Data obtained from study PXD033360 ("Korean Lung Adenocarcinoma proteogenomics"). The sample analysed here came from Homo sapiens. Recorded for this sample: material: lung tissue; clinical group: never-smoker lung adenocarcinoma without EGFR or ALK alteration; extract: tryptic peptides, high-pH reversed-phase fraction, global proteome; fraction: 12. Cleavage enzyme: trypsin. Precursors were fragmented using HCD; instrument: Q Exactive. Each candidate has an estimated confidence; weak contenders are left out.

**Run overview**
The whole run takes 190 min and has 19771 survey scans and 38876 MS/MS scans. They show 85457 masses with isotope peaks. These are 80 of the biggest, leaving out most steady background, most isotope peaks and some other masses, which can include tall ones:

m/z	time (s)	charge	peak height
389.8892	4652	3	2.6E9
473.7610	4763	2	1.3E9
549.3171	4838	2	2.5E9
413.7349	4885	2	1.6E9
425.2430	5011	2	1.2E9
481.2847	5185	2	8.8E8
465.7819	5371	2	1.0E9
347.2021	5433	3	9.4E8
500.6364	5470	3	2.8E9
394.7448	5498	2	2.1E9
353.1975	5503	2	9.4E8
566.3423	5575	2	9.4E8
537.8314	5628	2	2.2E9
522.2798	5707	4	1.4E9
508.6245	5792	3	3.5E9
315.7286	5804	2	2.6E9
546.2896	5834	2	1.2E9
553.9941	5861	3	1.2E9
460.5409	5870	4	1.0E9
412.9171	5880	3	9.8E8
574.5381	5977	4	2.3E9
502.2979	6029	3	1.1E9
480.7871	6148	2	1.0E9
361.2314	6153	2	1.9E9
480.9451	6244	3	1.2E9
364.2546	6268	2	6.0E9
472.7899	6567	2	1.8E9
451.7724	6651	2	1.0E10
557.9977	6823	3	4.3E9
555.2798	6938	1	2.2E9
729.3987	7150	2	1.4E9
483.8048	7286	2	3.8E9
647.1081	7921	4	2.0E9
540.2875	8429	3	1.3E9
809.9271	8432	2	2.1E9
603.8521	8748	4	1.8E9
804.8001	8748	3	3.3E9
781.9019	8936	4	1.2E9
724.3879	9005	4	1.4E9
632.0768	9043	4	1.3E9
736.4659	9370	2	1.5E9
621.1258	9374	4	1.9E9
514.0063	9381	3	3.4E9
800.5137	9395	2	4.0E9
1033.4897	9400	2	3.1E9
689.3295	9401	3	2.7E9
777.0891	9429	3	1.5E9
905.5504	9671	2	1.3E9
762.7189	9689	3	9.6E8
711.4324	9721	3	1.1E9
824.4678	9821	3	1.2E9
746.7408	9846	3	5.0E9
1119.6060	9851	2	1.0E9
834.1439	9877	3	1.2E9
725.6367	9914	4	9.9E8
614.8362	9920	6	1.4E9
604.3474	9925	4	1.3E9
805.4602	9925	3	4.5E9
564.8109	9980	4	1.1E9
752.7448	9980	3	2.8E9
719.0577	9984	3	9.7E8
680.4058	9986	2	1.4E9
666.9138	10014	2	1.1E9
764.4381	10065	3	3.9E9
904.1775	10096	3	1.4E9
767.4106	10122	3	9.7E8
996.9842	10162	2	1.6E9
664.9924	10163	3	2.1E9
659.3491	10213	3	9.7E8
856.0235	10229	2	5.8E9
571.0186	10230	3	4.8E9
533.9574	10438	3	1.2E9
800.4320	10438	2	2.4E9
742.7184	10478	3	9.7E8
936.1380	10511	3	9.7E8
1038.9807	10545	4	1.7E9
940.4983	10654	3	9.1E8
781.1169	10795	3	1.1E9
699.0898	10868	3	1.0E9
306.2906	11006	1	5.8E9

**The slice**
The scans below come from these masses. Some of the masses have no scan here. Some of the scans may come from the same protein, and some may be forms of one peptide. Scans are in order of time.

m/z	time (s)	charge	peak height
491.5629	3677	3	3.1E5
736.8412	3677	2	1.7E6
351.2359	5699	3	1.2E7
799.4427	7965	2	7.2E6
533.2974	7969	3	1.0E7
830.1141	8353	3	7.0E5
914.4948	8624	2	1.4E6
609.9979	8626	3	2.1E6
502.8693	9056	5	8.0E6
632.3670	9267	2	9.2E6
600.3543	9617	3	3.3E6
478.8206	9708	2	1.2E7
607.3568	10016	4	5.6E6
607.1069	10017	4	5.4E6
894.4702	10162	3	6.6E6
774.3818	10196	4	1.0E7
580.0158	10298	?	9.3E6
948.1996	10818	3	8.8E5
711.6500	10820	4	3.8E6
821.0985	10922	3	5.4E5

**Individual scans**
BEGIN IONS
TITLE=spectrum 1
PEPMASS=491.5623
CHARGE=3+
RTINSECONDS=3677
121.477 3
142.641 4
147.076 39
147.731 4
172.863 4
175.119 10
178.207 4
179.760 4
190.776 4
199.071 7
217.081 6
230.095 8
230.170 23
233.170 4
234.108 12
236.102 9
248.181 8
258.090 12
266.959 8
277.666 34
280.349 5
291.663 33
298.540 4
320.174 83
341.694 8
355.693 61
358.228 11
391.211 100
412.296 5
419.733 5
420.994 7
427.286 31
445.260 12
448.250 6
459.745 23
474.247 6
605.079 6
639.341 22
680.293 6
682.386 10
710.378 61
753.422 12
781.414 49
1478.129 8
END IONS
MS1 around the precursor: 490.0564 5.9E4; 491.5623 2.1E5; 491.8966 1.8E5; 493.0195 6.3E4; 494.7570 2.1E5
Match: [+229.1629]-QSHGAAPC[+57.0215]SGGSQ - high, 99%
Peaks accounted for: 147.076 -> y1, 217.081 -> y2-NH3, 230.095 -> internal PC[+57.0215]-CO, 230.170 -> whole tag, 234.108 -> y2, 258.090 -> internal PC[+57.0215], 291.663 -> b3++, 320.174 -> b4++, 355.693 -> b5++, 358.228 -> b1, 391.211 -> b6++, 445.260 -> b2, 639.341 -> b4, 682.386 -> a5, 710.378 -> b5, 753.422 -> a6, 781.414 -> b6

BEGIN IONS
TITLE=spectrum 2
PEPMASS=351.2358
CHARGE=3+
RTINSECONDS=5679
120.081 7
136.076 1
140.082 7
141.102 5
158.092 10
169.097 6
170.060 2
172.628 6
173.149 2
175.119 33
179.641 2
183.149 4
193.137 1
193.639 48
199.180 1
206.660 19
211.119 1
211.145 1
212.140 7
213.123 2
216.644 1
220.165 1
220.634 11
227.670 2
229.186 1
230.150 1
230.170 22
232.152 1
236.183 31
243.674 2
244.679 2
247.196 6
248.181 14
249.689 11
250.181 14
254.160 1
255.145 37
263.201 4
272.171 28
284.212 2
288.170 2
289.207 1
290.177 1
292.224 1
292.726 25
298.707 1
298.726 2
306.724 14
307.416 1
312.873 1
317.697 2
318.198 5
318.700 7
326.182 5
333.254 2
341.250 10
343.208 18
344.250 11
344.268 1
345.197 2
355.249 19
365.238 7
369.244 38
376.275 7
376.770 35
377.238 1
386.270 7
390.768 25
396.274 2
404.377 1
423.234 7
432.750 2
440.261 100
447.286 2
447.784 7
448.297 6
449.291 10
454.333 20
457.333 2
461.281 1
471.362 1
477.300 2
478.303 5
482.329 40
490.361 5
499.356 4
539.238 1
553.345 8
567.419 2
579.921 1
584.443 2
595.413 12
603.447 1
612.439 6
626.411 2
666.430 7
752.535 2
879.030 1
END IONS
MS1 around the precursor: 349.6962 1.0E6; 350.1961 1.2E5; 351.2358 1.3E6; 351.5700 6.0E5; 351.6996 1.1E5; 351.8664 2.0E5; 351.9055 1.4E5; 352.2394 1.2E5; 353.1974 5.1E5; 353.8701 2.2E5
Match: [+229.1629]-RLIPAPR - fairly high, 90% or [+229.1629]-RLLPAPR - very low, 10%
The sequence fits with Ile and with Leu.
Fragments explained for the leading candidate: 141.102 -> internal PA-CO, 158.092 -> y1-NH3, 169.097 -> internal PA, 175.119 -> y1, 183.149 -> internal IP-CO, 193.639 -> b1++, 211.145 -> internal IP, 220.634 -> y4++, 230.170 -> whole tag, 250.181 -> b2++, 254.160 -> y2-H2O, 255.145 -> y2-NH3, 272.171 -> y2, 306.724 -> b3++, 326.182 -> y3-NH3, 343.208 -> y3, 355.249 -> b4++, 386.270 -> b1, 390.768 -> b5++, 423.234 -> y4-NH3, 440.261 -> y4, 471.362 -> a2, 482.329 -> b2-NH3, 499.356 -> b2, 553.345 -> y5, 584.443 -> a3, 595.413 -> b3-NH3, 612.439 -> b3, 666.430 -> y6

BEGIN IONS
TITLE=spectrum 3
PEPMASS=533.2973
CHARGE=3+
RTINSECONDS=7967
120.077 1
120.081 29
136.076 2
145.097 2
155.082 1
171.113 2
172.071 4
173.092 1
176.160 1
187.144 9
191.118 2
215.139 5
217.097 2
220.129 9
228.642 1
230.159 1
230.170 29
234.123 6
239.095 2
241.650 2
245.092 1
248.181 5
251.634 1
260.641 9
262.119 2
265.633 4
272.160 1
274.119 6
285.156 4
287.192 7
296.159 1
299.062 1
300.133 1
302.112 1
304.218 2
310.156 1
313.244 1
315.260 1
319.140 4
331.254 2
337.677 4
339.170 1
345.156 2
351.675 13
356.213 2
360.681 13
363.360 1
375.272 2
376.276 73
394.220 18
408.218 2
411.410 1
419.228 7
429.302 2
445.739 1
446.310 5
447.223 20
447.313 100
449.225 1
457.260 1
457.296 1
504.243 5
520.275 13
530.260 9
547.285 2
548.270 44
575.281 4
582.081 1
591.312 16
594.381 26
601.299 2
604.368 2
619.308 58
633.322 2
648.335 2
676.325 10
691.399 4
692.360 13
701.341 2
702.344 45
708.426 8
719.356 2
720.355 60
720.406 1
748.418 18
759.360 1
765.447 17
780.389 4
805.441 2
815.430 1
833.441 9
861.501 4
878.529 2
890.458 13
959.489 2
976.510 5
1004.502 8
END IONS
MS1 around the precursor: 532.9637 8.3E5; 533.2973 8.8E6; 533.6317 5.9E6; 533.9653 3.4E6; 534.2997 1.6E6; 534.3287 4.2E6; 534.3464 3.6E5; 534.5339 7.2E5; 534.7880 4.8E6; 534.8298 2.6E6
Match: [+229.1629]-GC[+57.0215]TATLGNFAK[+229.1629] - high, 99%
Peaks accounted for: 120.081 -> F immonium, 145.097 -> internal TA-CO, 155.082 -> internal TA-H2O, 171.113 -> internal LG, 172.071 -> internal GN, 173.092 -> internal TA, 187.144 -> internal TL-CO, 215.139 -> internal TL, 230.170 -> whole tag, 234.123 -> internal NF-CO, 262.119 -> internal NF, 272.160 -> internal TLG, 285.156 -> internal LGN, 287.192 -> b1, 319.140 -> internal GNF, 376.276 -> y1, 419.228 -> a2, 429.302 -> y2-H2O, 447.223 -> b2, 447.313 -> y2, 520.275 -> a3, 530.260 -> b3-H2O, 548.270 -> b3, 591.312 -> a4, 594.381 -> y3, 601.299 -> b4-H2O, 619.308 -> b4, 691.399 -> y4-NH3, 692.360 -> a5, 702.344 -> b5-H2O, 708.426 -> y4, 720.355 -> b5, 748.418 -> y5-NH3, 765.447 -> y5, 805.441 -> a6, 815.430 -> b6-H2O, 833.441 -> b6, 861.501 -> y6-NH3, 878.529 -> y6, 890.458 -> b7, 976.510 -> a8, 1004.502 -> b8

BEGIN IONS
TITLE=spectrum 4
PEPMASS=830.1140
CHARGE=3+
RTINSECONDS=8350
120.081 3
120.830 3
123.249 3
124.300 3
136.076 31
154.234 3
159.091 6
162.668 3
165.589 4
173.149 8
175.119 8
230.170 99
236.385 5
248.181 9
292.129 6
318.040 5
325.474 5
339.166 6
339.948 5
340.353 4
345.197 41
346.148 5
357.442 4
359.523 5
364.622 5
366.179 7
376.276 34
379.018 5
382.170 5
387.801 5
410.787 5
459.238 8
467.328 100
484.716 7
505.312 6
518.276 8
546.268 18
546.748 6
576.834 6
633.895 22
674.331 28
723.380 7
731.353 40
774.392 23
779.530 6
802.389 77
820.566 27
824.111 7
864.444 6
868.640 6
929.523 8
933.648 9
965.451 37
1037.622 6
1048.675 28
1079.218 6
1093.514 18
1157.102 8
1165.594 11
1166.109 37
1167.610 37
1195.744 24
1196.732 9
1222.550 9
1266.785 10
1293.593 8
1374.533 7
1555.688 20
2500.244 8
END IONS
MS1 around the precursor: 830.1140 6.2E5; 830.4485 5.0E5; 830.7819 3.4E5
Match: [+229.1629]-DNSQGAYQEAFDISK[+229.1629]K[+229.1629] - high, 99%
Peaks accounted for: 120.081 -> F immonium, 136.076 -> Y immonium, 230.170 -> whole tag, 292.129 -> internal YQ, 345.197 -> b1, 376.276 -> y1, 410.787 -> y3++, 459.238 -> b2, 467.328 -> y4++, 518.276 -> a3, 546.268 -> b3, 633.895 -> y7++, 674.331 -> b4, 731.353 -> b5, 774.392 -> a6, 802.389 -> b6, 820.566 -> y3, 824.111 -> precursor-H2O+++, 933.648 -> y4, 965.451 -> b7, 1048.675 -> y5, 1093.514 -> b8, 1195.744 -> y6, 1222.550 -> b9, 1266.785 -> y7, 1293.593 -> b10, 1555.688 -> b12

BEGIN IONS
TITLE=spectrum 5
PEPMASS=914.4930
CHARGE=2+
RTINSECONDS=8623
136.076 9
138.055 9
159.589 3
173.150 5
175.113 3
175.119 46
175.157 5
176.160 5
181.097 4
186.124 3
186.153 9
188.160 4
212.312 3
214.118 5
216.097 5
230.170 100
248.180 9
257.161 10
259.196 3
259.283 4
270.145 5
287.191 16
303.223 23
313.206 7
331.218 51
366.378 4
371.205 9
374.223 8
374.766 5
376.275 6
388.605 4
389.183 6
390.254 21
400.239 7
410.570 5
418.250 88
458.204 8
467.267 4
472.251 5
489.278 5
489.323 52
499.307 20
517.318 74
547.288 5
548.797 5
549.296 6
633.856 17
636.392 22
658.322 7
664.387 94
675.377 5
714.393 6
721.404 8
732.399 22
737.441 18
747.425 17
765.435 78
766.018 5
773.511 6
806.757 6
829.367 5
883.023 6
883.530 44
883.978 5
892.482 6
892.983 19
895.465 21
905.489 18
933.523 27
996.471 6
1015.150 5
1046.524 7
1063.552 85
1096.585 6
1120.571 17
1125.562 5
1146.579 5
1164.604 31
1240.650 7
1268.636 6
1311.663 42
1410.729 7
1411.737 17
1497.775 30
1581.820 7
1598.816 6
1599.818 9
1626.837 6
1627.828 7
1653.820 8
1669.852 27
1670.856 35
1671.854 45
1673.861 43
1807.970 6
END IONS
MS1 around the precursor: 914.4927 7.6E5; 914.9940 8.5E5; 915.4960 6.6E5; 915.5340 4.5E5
Match: [+229.1629]-TSVFTPAYGSVTNVR - high, 99%
Peaks accounted for: 136.076 -> Y immonium, 175.119 -> y1, 186.124 -> internal NV-CO, 214.118 -> internal NV, 216.097 -> internal TN, 230.170 -> whole tag, 257.161 -> y2-NH3, 270.145 -> internal TPA, 303.223 -> a1, 331.218 -> b1, 371.205 -> y3-NH3, 389.183 -> internal PAYG, 390.254 -> a2, 400.239 -> b2-H2O, 418.250 -> b2, 472.251 -> y4-NH3, 489.278 -> y4, 489.323 -> a3, 499.307 -> b3-H2O, 517.318 -> b3, 636.392 -> a4, 664.387 -> b4, 675.377 -> y6, 714.393 -> y7-H2O, 732.399 -> y7, 737.441 -> a5, 747.425 -> b5-H2O, 765.435 -> b5, 895.465 -> y8, 905.489 -> precursor-H2O++, 933.523 -> b7, 1046.524 -> y10-NH3, 1063.552 -> y10, 1096.585 -> b8, 1146.579 -> y11-H2O, 1164.604 -> y11, 1240.650 -> b10, 1311.663 -> y12, 1410.729 -> y13, 1497.775 -> y14

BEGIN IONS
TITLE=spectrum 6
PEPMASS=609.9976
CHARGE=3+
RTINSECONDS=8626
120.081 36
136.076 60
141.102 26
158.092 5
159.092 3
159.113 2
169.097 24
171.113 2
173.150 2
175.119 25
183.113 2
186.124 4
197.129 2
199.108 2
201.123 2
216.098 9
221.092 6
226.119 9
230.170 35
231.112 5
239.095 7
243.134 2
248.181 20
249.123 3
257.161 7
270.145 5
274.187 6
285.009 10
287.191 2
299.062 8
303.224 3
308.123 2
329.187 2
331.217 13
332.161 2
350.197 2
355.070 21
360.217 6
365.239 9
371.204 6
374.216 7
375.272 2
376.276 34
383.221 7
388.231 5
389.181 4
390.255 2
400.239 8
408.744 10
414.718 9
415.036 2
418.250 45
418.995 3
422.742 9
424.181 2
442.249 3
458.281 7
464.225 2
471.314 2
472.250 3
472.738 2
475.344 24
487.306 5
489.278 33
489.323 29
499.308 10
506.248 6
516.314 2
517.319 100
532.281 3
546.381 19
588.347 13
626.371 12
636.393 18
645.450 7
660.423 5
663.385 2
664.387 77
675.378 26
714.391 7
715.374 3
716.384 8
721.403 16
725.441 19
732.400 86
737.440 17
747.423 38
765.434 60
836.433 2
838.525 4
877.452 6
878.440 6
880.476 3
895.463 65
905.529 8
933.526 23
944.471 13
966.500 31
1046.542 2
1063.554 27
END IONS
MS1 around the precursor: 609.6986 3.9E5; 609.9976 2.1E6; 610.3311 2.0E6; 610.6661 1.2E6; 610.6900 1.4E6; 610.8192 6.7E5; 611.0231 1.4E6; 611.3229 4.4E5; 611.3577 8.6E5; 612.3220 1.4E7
The same neutral mass as scan 5, in a different charge state and at about the same time. Shared peaks include that scan's b5, b7, y1, y4, y6, y7, y8 and y10.
Match: [+229.1629]-TSVFTPAYGSVTNVR - high, 99%
Peaks accounted for: 120.081 -> F immonium, 136.076 -> Y immonium, 141.102 -> internal PA-CO, 158.092 -> y1-NH3, 169.097 -> internal PA, 171.113 -> internal TP-CO, 175.119 -> y1, 183.113 -> internal VT-H2O, 199.108 -> internal TP, 201.123 -> internal VT, 216.098 -> internal TN, 221.092 -> internal YG, 230.170 -> whole tag, 231.112 -> internal FT-H2O, 249.123 -> internal FT, 257.161 -> y2-NH3, 270.145 -> internal TPA, 274.187 -> y2, 303.224 -> a1, 308.123 -> internal YGS, 329.187 -> y6-H2O++, 331.217 -> b1, 332.161 -> internal PAY, 371.204 -> y3-NH3, 388.231 -> y3, 389.181 -> internal PAYG, 390.255 -> a2, 400.239 -> b2-H2O, 418.250 -> b2, 472.250 -> y4-NH3, 489.278 -> y4, 489.323 -> a3, 499.308 -> b3-H2O, 517.319 -> b3, 532.281 -> y10++, 588.347 -> y5, 636.393 -> a4, 664.387 -> b4, 675.378 -> y6, 714.391 -> y7-H2O, 715.374 -> y7-NH3, 732.400 -> y7, 737.440 -> a5, 747.423 -> b5-H2O, 765.434 -> b5, 877.452 -> y8-H2O, 878.440 -> y8-NH3, 895.463 -> y8, 905.529 -> a7, 933.526 -> b7, 966.500 -> y9, 1063.554 -> y10
Probable co-eluting peptide: [+229.1629]-VEPAVIEAQNAVK[+229.1629], 3+, precursor 609.36. Ions: 376.276 -> y1, 458.281 -> b2, 475.344 -> y2, 546.381 -> y3, 626.371 -> b4, 660.423 -> y4, 725.441 -> b5, 838.525 -> b6

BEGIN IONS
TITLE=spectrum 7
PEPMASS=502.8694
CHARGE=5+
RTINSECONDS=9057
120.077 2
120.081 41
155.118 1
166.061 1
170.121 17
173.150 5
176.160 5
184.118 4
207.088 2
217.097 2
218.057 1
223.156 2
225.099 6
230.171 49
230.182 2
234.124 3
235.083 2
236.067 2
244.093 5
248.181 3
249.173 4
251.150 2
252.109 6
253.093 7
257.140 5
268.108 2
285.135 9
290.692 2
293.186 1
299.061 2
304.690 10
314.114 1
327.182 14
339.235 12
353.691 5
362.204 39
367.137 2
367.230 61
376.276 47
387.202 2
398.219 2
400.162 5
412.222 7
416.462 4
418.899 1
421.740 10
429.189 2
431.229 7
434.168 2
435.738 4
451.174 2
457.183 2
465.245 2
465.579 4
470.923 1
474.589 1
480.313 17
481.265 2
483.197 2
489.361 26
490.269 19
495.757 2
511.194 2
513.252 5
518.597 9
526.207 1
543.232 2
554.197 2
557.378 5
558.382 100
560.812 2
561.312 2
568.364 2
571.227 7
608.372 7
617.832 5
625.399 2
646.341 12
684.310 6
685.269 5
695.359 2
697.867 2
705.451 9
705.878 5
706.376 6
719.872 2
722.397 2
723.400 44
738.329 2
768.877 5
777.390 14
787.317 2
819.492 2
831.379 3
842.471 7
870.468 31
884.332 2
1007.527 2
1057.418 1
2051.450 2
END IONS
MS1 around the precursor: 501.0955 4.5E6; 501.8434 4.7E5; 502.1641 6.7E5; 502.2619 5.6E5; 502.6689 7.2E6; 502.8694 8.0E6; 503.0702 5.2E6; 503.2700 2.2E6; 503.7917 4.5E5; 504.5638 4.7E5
Match: unassigned

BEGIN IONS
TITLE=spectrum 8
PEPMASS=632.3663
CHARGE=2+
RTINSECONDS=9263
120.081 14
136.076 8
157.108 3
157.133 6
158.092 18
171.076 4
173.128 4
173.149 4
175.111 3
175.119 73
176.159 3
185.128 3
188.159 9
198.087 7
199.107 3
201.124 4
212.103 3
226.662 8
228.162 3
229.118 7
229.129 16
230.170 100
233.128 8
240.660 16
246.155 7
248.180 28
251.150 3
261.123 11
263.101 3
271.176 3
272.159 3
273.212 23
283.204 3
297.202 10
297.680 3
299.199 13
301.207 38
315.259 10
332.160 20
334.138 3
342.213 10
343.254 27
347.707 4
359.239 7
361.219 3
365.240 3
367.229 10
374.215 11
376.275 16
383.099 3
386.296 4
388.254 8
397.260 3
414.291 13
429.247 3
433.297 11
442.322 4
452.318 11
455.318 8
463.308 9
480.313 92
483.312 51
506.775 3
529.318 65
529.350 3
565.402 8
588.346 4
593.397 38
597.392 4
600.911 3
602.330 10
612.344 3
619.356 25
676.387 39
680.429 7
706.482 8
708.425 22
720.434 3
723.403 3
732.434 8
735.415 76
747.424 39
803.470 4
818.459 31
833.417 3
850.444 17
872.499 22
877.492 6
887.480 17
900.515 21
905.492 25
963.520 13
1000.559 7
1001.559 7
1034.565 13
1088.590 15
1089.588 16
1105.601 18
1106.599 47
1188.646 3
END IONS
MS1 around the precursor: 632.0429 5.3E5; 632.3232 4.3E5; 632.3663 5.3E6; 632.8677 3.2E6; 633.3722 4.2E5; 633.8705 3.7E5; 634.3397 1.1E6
Match: [+229.1629]-AIDFAASLAR - high, 99%
Peaks accounted for: 120.081 -> F immonium, 157.108 -> y1-H2O, 158.092 -> y1-NH3, 175.119 -> y1, 229.129 -> y2-NH3, 230.170 -> whole tag, 246.155 -> y2, 272.159 -> internal ASL, 273.212 -> a1, 301.207 -> b1, 334.138 -> internal DFA, 342.213 -> y3-NH3, 359.239 -> y3, 386.296 -> a2, 414.291 -> b2, 429.247 -> y4-NH3, 529.318 -> b3, 588.346 -> y6, 676.387 -> b4, 735.415 -> y7, 747.424 -> b5, 818.459 -> b6, 833.417 -> y8-NH3, 850.444 -> y8, 877.492 -> a7, 887.480 -> b7-H2O, 905.492 -> b7, 963.520 -> y9, 1000.559 -> b8-H2O, 1001.559 -> b8-H2O 13C

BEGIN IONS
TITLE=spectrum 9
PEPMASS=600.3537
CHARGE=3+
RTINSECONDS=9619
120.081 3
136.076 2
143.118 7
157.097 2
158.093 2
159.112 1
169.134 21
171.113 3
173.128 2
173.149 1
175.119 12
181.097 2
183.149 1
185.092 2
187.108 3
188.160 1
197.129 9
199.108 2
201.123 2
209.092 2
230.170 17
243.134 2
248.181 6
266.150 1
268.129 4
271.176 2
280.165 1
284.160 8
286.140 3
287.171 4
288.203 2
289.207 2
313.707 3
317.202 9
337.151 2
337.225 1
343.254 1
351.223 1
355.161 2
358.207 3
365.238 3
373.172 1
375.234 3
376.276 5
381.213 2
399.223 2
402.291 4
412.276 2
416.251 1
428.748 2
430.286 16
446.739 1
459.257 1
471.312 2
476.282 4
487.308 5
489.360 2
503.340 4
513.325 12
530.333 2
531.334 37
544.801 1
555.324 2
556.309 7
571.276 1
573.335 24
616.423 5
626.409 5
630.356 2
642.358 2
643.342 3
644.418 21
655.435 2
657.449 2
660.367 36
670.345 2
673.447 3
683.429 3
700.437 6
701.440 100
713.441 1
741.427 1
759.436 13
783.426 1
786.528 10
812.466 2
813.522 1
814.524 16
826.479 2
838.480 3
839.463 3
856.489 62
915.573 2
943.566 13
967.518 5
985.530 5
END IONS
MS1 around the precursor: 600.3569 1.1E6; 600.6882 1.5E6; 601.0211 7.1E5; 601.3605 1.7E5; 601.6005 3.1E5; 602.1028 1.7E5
Match: [+229.1629]-SLTLGIEPVSPTSLR - high, 99%
Peaks accounted for: 143.118 -> internal LG-CO, 157.097 -> internal SP-CO, 158.093 -> y1-NH3, 159.112 -> internal VS-CO, 169.134 -> internal PV-CO, 171.113 -> internal LG, 173.128 -> internal SL-CO, 175.119 -> y1, 181.097 -> internal PT-H2O, 185.092 -> internal SP, 187.108 -> internal VS, 197.129 -> internal PV, 199.108 -> internal PT, 201.123 -> internal SL, 230.170 -> whole tag, 243.134 -> internal IE, 266.150 -> internal PVS-H2O, 268.129 -> internal SPT-H2O, 271.176 -> y2-NH3, 284.160 -> internal PVS, 286.140 -> internal SPT, 287.171 -> y5++, 288.203 -> y2, 289.207 -> a1, 317.202 -> b1, 358.207 -> y3-NH3, 373.172 -> internal SPTS, 375.234 -> y3, 381.213 -> internal PVSP, 399.223 -> internal PTSL, 402.291 -> a2, 412.276 -> b2-H2O, 428.748 -> y8++, 430.286 -> b2, 459.257 -> y4-NH3, 476.282 -> y4, 503.340 -> a3, 513.325 -> b3-H2O, 531.334 -> b3, 555.324 -> y5-H2O, 556.309 -> y5-NH3, 573.335 -> y5, 616.423 -> a4, 626.409 -> b4-H2O, 642.358 -> y6-H2O, 643.342 -> y6-NH3, 644.418 -> b4, 660.367 -> y6, 673.447 -> a5, 683.429 -> b5-H2O, 701.440 -> b5, 741.427 -> y7-H2O, 759.436 -> y7, 786.528 -> a6, 814.524 -> b6, 838.480 -> y8-H2O, 839.463 -> y8-NH3, 856.489 -> y8, 915.573 -> a7, 943.566 -> b7, 967.518 -> y9-H2O, 985.530 -> y9

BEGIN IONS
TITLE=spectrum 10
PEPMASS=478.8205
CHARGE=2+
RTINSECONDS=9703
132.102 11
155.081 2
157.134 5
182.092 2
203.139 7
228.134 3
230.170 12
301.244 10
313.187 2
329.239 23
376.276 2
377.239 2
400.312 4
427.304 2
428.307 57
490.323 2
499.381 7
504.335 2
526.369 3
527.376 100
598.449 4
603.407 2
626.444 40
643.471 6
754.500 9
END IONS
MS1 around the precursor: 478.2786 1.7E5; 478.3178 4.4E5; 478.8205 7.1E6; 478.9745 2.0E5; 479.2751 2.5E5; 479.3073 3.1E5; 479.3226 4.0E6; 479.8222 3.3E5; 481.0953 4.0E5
Match: [+229.1629]-VVVVQAI - high, 99%
Peaks accounted for: 132.102 -> y1, 203.139 -> y2, 228.134 -> internal VQ, 230.170 -> whole tag, 301.244 -> a1, 313.187 -> y3-H2O, 329.239 -> b1, 400.312 -> a2, 428.307 -> b2, 499.381 -> a3, 527.376 -> b3, 598.449 -> a4, 626.444 -> b4, 754.500 -> b5

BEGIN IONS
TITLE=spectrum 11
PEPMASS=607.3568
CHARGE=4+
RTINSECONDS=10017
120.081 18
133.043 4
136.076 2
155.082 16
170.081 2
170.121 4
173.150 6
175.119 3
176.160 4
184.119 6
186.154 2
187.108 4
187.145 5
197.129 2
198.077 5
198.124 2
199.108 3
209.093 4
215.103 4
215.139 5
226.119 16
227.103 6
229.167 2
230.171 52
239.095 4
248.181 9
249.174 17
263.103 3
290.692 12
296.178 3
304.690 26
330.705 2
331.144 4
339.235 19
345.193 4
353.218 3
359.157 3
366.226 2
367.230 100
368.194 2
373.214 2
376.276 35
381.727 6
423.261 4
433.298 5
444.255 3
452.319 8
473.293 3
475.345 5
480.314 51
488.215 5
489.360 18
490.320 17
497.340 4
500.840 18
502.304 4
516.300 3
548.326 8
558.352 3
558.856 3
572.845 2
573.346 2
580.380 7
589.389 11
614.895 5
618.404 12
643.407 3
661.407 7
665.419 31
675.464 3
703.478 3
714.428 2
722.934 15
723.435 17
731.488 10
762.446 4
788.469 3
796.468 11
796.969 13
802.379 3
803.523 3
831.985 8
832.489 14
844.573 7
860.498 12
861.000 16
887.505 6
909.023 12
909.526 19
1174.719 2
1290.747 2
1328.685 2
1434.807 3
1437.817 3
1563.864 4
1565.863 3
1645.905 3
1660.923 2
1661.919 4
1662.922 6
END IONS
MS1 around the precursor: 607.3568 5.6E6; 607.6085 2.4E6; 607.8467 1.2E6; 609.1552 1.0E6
Match: [+229.1629]-HIQPGAFDTLDRLLELK[+229.1629] with an M+2 precursor - high, 99%
Peaks accounted for: 120.081 -> F immonium, 155.082 -> internal PG, 184.119 -> b1++, 187.145 -> internal TL-CO, 197.129 -> internal TL-H2O, 198.124 -> internal QP-CO, 215.139 -> internal TL, 226.119 -> internal QP, 230.171 -> whole tag, 263.103 -> internal FD, 296.178 -> b3-NH3++, 304.690 -> b3++, 339.235 -> a1, 353.218 -> b4++, 367.230 -> b1, 373.214 -> b5-NH3++, 376.276 -> y1, 381.727 -> b5++, 452.319 -> a2, 480.314 -> b2, 488.215 -> internal PGAFD, 489.360 -> y2, 500.840 -> y6++, 558.352 -> y7++, 558.856 -> y7++ 13C, 580.380 -> a3, 614.895 -> y8++, 618.404 -> y3, 665.419 -> y9++, 722.934 -> y10++, 723.435 -> y10++ 13C, 731.488 -> y4, 762.446 -> b5, 796.468 -> y11++, 796.969 -> y11++ 13C, 831.985 -> y12++, 832.489 -> y12++ 13C, 844.573 -> y5, 860.498 -> y13++, 861.000 -> y13++ 13C, 909.023 -> y14++, 909.526 -> y14++ 13C

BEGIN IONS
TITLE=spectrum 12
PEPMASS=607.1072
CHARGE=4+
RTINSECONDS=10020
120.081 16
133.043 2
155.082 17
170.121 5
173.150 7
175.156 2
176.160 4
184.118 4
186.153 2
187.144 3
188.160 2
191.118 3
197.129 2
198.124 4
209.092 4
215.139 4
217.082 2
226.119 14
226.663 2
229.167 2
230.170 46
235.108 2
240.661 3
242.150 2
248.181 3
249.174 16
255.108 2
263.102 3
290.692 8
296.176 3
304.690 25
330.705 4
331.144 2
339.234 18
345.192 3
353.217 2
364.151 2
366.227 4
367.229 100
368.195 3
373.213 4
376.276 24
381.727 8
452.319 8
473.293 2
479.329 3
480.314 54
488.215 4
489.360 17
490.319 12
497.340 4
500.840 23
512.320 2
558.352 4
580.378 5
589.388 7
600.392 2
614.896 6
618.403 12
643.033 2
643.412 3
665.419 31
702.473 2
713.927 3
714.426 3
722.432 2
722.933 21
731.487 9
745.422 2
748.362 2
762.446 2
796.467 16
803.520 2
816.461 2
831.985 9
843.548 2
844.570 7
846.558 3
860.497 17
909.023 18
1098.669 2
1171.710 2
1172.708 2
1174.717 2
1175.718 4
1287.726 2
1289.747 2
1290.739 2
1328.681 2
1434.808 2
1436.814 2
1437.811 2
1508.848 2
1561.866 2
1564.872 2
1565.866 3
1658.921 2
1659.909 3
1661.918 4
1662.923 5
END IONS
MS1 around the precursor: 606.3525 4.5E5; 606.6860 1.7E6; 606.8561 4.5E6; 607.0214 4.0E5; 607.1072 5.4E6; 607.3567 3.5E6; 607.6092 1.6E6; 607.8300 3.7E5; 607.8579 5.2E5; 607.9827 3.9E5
Match: [+229.1629]-HIQPGAFDTLDRLLELK[+229.1629] with an M+1 precursor - high, 99%
Peaks accounted for: 120.081 -> F immonium, 155.082 -> internal PG, 184.118 -> b1++, 187.144 -> internal TL-CO, 197.129 -> internal TL-H2O, 198.124 -> internal QP-CO, 215.139 -> internal TL, 217.082 -> internal DT, 226.119 -> internal QP, 230.170 -> whole tag, 235.108 -> internal FD-CO, 240.661 -> b2++, 242.150 -> internal IQ, 263.102 -> internal FD, 296.176 -> b3-NH3++, 304.690 -> b3++, 339.234 -> a1, 353.217 -> b4++, 364.151 -> internal FDT, 367.229 -> b1, 373.213 -> b5-NH3++, 376.276 -> y1, 381.727 -> b5++, 452.319 -> a2, 480.314 -> b2, 488.215 -> internal PGAFD, 489.360 -> y2, 500.840 -> y6++, 512.320 -> internal RLLE, 558.352 -> y7++, 580.378 -> a3, 600.392 -> y3-H2O, 614.896 -> y8++, 618.403 -> y3, 665.419 -> y9++, 713.927 -> y10-H2O++, 714.426 -> y10-NH3++, 722.933 -> y10++, 731.487 -> y4, 745.422 -> b5-NH3, 762.446 -> b5, 796.467 -> y11++, 816.461 -> b6-NH3, 831.985 -> y12++, 844.570 -> y5, 860.497 -> y13++, 909.023 -> y14++, 1098.669 -> y7-NH3

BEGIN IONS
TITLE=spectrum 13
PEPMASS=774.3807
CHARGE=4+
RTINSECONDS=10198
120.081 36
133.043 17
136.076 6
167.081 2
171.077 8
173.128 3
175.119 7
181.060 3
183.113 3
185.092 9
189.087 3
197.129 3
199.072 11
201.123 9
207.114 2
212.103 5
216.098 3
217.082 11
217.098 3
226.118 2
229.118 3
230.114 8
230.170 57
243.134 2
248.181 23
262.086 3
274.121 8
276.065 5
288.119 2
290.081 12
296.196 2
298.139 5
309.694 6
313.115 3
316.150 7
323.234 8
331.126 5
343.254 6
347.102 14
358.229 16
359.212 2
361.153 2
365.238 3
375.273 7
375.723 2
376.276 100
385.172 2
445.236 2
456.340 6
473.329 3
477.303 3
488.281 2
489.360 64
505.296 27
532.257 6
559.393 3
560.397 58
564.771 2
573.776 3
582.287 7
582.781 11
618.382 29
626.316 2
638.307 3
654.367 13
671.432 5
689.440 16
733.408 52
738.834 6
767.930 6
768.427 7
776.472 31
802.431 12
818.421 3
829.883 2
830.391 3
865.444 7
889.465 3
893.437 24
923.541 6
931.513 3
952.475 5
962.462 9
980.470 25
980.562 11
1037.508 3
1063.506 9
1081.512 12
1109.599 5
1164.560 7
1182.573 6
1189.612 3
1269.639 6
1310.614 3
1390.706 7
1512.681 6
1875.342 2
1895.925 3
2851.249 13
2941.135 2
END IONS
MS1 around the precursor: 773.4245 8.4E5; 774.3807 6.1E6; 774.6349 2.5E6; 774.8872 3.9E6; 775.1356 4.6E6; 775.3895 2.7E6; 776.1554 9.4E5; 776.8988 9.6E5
Match: [+229.1629]-QFLDC[+57.0215]STTQSDLSLC[+57.0215]EGFSEALK[+229.1629] - high, 99%
Peaks accounted for: 120.081 -> F immonium, 133.043 -> C(cam) immonium, 171.077 -> internal ST-H2O, 173.128 -> internal LS-CO, 183.113 -> internal LS-H2O, 189.087 -> internal ST, 199.072 -> internal SE-H2O, 201.123 -> internal LS, 212.103 -> internal TQ-H2O, 216.098 -> internal QS, 217.082 -> internal SE, 229.118 -> internal LD, 230.114 -> internal TQ, 230.170 -> whole tag, 262.086 -> internal C[+57.0215]E-CO, 274.121 -> internal LC[+57.0215], 276.065 -> internal DC[+57.0215], 288.119 -> internal SEA, 290.081 -> internal C[+57.0215]E, 298.139 -> internal SDL-H2O, 313.115 -> internal QSD-H2O, 316.150 -> internal SDL, 331.126 -> internal QSD, 347.102 -> internal C[+57.0215]EG, 358.229 -> b1, 361.153 -> internal SLC[+57.0215], 376.276 -> y1, 477.303 -> a2, 489.360 -> y2, 505.296 -> b2, 560.397 -> y3, 618.382 -> b3, 626.316 -> y9-H2O++, 671.432 -> y4-H2O, 689.440 -> y4, 733.408 -> b4, 776.472 -> y5, 865.444 -> a5, 893.437 -> b5, 923.541 -> y6, 952.475 -> a6, 962.462 -> b6-H2O, 980.470 -> b6, 980.562 -> y7, 1063.506 -> b7-H2O, 1081.512 -> b7, 1109.599 -> y8, 1164.560 -> b8-H2O, 1182.573 -> b8, 1269.639 -> y9, 1310.614 -> b9, 1512.681 -> b11, 1895.925 -> y15-NH3

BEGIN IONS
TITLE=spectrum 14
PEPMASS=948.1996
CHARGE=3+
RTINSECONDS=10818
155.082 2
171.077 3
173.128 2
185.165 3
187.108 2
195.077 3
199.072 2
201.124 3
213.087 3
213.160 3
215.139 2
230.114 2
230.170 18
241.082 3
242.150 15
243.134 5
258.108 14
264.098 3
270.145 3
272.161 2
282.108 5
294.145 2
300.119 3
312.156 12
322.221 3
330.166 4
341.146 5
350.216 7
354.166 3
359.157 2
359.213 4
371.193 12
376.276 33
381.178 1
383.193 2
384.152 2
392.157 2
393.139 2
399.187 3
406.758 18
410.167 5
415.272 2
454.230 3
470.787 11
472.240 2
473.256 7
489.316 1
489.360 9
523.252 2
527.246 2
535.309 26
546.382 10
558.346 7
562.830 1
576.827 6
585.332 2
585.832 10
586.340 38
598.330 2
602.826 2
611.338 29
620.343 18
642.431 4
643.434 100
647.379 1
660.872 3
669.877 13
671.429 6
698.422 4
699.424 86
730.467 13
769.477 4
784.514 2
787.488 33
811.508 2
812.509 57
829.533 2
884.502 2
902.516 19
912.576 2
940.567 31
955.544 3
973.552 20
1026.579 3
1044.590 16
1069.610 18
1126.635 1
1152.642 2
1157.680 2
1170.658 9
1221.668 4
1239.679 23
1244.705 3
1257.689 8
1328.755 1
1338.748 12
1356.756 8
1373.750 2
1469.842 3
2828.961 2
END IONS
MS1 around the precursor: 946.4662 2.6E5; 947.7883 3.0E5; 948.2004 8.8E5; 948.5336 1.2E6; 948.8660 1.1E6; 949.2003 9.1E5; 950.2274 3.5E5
Match: [+229.1629]-ENLILQETSVIESLAADGSPGLK[+229.1629] - high, 99%
Peaks accounted for: 155.082 -> internal PG, 173.128 -> internal SL-CO, 185.165 -> internal VI-CO, 187.108 -> internal SV, 201.124 -> internal SL, 213.160 -> internal VI, 215.139 -> internal IE-CO, 230.114 -> internal QE-CO, 230.170 -> whole tag, 242.150 -> internal LQ, 243.134 -> internal IE, 258.108 -> internal QE, 272.161 -> internal SLA, 312.156 -> internal IES-H2O, 322.221 -> y4++, 330.166 -> internal IES, 341.146 -> internal QET-H2O, 359.157 -> internal QET, 359.213 -> b1, 371.193 -> internal LQE, 376.276 -> y1, 472.240 -> internal LQET, 473.256 -> b2, 489.360 -> y2, 546.382 -> y3, 558.346 -> a3, 586.340 -> b3, 643.434 -> y4, 671.429 -> a4, 699.424 -> b4, 730.467 -> y5, 769.477 -> y6-H2O, 784.514 -> a5, 787.488 -> y6, 812.509 -> b5, 884.502 -> y7-H2O, 902.516 -> y7, 912.576 -> a6, 940.567 -> b6, 955.544 -> y8-H2O, 973.552 -> y8, 1026.579 -> y9-H2O, 1044.590 -> y9, 1069.610 -> b7, 1152.642 -> b8-H2O, 1157.680 -> y10, 1170.658 -> b8, 1239.679 -> b9-H2O, 1244.705 -> y11, 1257.689 -> b9, 1328.755 -> a10, 1338.748 -> b10-H2O, 1356.756 -> b10, 1373.750 -> y12, 1469.842 -> b11

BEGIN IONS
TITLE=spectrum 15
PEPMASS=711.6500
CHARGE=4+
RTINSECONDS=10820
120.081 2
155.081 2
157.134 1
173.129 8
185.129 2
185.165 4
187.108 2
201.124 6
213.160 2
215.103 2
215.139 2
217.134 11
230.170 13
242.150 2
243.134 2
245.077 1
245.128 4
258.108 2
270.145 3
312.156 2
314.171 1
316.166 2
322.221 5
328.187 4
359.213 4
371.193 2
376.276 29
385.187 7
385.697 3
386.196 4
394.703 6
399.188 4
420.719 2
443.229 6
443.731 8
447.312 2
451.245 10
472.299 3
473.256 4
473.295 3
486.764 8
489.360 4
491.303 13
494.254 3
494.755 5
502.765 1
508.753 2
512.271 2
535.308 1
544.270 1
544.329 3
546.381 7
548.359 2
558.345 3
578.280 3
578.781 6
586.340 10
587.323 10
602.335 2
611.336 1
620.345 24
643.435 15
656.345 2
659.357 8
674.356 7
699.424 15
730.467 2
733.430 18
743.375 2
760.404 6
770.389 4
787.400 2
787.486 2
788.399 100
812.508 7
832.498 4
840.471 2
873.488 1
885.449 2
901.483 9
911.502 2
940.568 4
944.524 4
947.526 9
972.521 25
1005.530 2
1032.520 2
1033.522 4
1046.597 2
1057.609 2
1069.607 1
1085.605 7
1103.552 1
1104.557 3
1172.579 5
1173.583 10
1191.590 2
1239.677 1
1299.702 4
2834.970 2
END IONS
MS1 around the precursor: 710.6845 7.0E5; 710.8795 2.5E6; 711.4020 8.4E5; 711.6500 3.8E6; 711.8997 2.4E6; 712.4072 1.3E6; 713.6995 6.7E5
Match: [+229.1629]-ENLILQETSVIESLAADGSPGLK[+229.1629] with an M+1 precursor - high, 99%
Peaks accounted for: 230.170 -> whole tag, 322.221 -> y4++, 359.213 -> b1, 376.276 -> y1, 473.256 -> b2, 489.360 -> y2, 546.381 -> y3, 558.345 -> a3, 586.340 -> b3, 643.435 -> y4, 699.424 -> b4, 730.467 -> y5, 787.486 -> y6, 812.508 -> b5, 940.568 -> b6, 1069.607 -> b7, 1239.677 -> b9-H2O

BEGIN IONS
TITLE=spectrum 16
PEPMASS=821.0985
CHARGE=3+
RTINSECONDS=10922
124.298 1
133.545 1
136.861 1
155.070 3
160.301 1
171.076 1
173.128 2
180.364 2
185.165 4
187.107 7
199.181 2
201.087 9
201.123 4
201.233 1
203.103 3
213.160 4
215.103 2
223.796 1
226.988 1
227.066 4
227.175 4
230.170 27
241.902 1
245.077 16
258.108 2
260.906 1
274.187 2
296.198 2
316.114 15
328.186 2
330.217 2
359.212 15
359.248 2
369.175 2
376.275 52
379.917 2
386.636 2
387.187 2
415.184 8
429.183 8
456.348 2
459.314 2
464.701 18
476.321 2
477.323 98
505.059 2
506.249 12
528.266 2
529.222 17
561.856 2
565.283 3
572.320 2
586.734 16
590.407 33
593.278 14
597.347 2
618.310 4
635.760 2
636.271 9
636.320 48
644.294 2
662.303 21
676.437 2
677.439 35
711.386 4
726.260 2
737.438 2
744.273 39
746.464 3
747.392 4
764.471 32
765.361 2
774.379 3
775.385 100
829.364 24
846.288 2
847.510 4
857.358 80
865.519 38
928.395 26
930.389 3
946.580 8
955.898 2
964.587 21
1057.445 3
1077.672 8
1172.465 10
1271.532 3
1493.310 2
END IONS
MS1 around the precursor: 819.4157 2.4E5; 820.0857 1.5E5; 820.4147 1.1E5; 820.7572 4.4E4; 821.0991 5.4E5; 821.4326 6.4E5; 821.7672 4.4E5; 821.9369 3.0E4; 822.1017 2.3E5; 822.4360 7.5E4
Match: [+229.1629]-EM[+15.9949]SC[+47.9847]IAEDVIIVTSSLTK[+229.1629] - fairly high, 90%
Peaks accounted for: 173.128 -> internal VT-CO, 185.165 -> internal VI-CO, 187.107 -> internal DV-CO, 199.181 -> internal II-CO, 201.087 -> internal AE, 201.123 -> internal VT, 213.160 -> internal VI, 215.103 -> internal DV, 227.066 -> internal ED-H2O, 227.175 -> internal II, 230.170 -> whole tag, 245.077 -> internal ED, 316.114 -> internal AED, 328.186 -> internal DVI, 330.217 -> y4-H2O++, 359.212 -> b1, 359.248 -> y1-NH3, 376.275 -> y1, 415.184 -> internal AEDV, 459.314 -> y2-H2O, 477.323 -> y2, 506.249 -> b2, 565.283 -> a3, 590.407 -> y3, 593.278 -> b3, 677.439 -> y4, 726.260 -> b4-H2O, 744.273 -> b4, 746.464 -> y5-H2O, 764.471 -> y5, 829.364 -> a5, 847.510 -> y6-H2O, 857.358 -> b5, 865.519 -> y6, 928.395 -> b6, 946.580 -> y7-H2O, 964.587 -> y7, 1057.445 -> b7, 1077.672 -> y8, 1172.465 -> b8, 1271.532 -> b9

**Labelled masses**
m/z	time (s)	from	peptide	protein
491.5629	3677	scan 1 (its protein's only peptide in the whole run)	[+229.1629]-QSHGAAPC[+57.0215]SGGSQ	S100A7A (or a close relative) (rests on one peptide)
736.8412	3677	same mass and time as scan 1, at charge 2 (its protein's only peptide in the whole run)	[+229.1629]-QSHGAAPC[+57.0215]SGGSQ	S100A7A (or a close relative) (rests on one peptide)
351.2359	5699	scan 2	[+229.1629]-RLIPAPR	RPS2 (or a close relative)
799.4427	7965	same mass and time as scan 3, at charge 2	[+229.1629]-GC[+57.0215]TATLGNFAK[+229.1629]	RPS2
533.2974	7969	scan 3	[+229.1629]-GC[+57.0215]TATLGNFAK[+229.1629]	RPS2
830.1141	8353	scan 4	[+229.1629]-DNSQGAYQEAFDISK[+229.1629]K[+229.1629]	YWHAQ
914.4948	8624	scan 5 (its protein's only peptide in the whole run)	[+229.1629]-TSVFTPAYGSVTNVR	RASSF2 (or a close relative) (rests on one peptide)
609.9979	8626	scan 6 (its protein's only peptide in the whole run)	[+229.1629]-TSVFTPAYGSVTNVR	RASSF2 (or a close relative) (rests on one peptide)
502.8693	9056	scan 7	unknown	-
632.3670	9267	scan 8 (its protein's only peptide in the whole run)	[+229.1629]-AIDFAASLAR	ZFAND1 (rests on one peptide)
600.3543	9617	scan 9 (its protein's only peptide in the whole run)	[+229.1629]-SLTLGIEPVSPTSLR	VASN (rests on one peptide)
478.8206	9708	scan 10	[+229.1629]-VVVVQAI	COPG1 (or a close relative)
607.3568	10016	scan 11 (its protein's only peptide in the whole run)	[+229.1629]-HIQPGAFDTLDRLLELK[+229.1629] with an M+2 precursor	VASN (rests on one peptide)
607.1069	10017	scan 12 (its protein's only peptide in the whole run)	[+229.1629]-HIQPGAFDTLDRLLELK[+229.1629] with an M+1 precursor	VASN (rests on one peptide)
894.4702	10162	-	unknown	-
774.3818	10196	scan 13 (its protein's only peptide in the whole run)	[+229.1629]-QFLDC[+57.0215]STTQSDLSLC[+57.0215]EGFSEALK[+229.1629]	CHCHD10 (rests on one peptide)
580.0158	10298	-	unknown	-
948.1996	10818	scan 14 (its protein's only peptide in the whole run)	[+229.1629]-ENLILQETSVIESLAADGSPGLK[+229.1629]	SMG7 (rests on one peptide)
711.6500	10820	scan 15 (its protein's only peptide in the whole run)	[+229.1629]-ENLILQETSVIESLAADGSPGLK[+229.1629] with an M+1 precursor	SMG7 (rests on one peptide)
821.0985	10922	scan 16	[+229.1629]-EM[+15.9949]SC[+47.9847]IAEDVIIVTSSLTK[+229.1629]	COPG1

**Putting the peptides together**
- Scans 2 and 3: 2 peptides of Small ribosomal subunit protein uS5 (RPS2, P15880). These scans cover residues 194-200 and 228-238 of its 293 residues. 1 of the peptides could also come from a close relative.
- Scans 9, 11 and 12: 2 peptides of Vasorin (VASN, Q6EMK4). These scans cover residues 138-154 and 463-477 of its 673 residues.
- Scans 10 and 16: 2 peptides of Coatomer subunit gamma-1 (COPG1, Q9Y678). These scans cover residues 94-111 and 377-383 of its 874 residues. 1 of the peptides could also come from a close relative.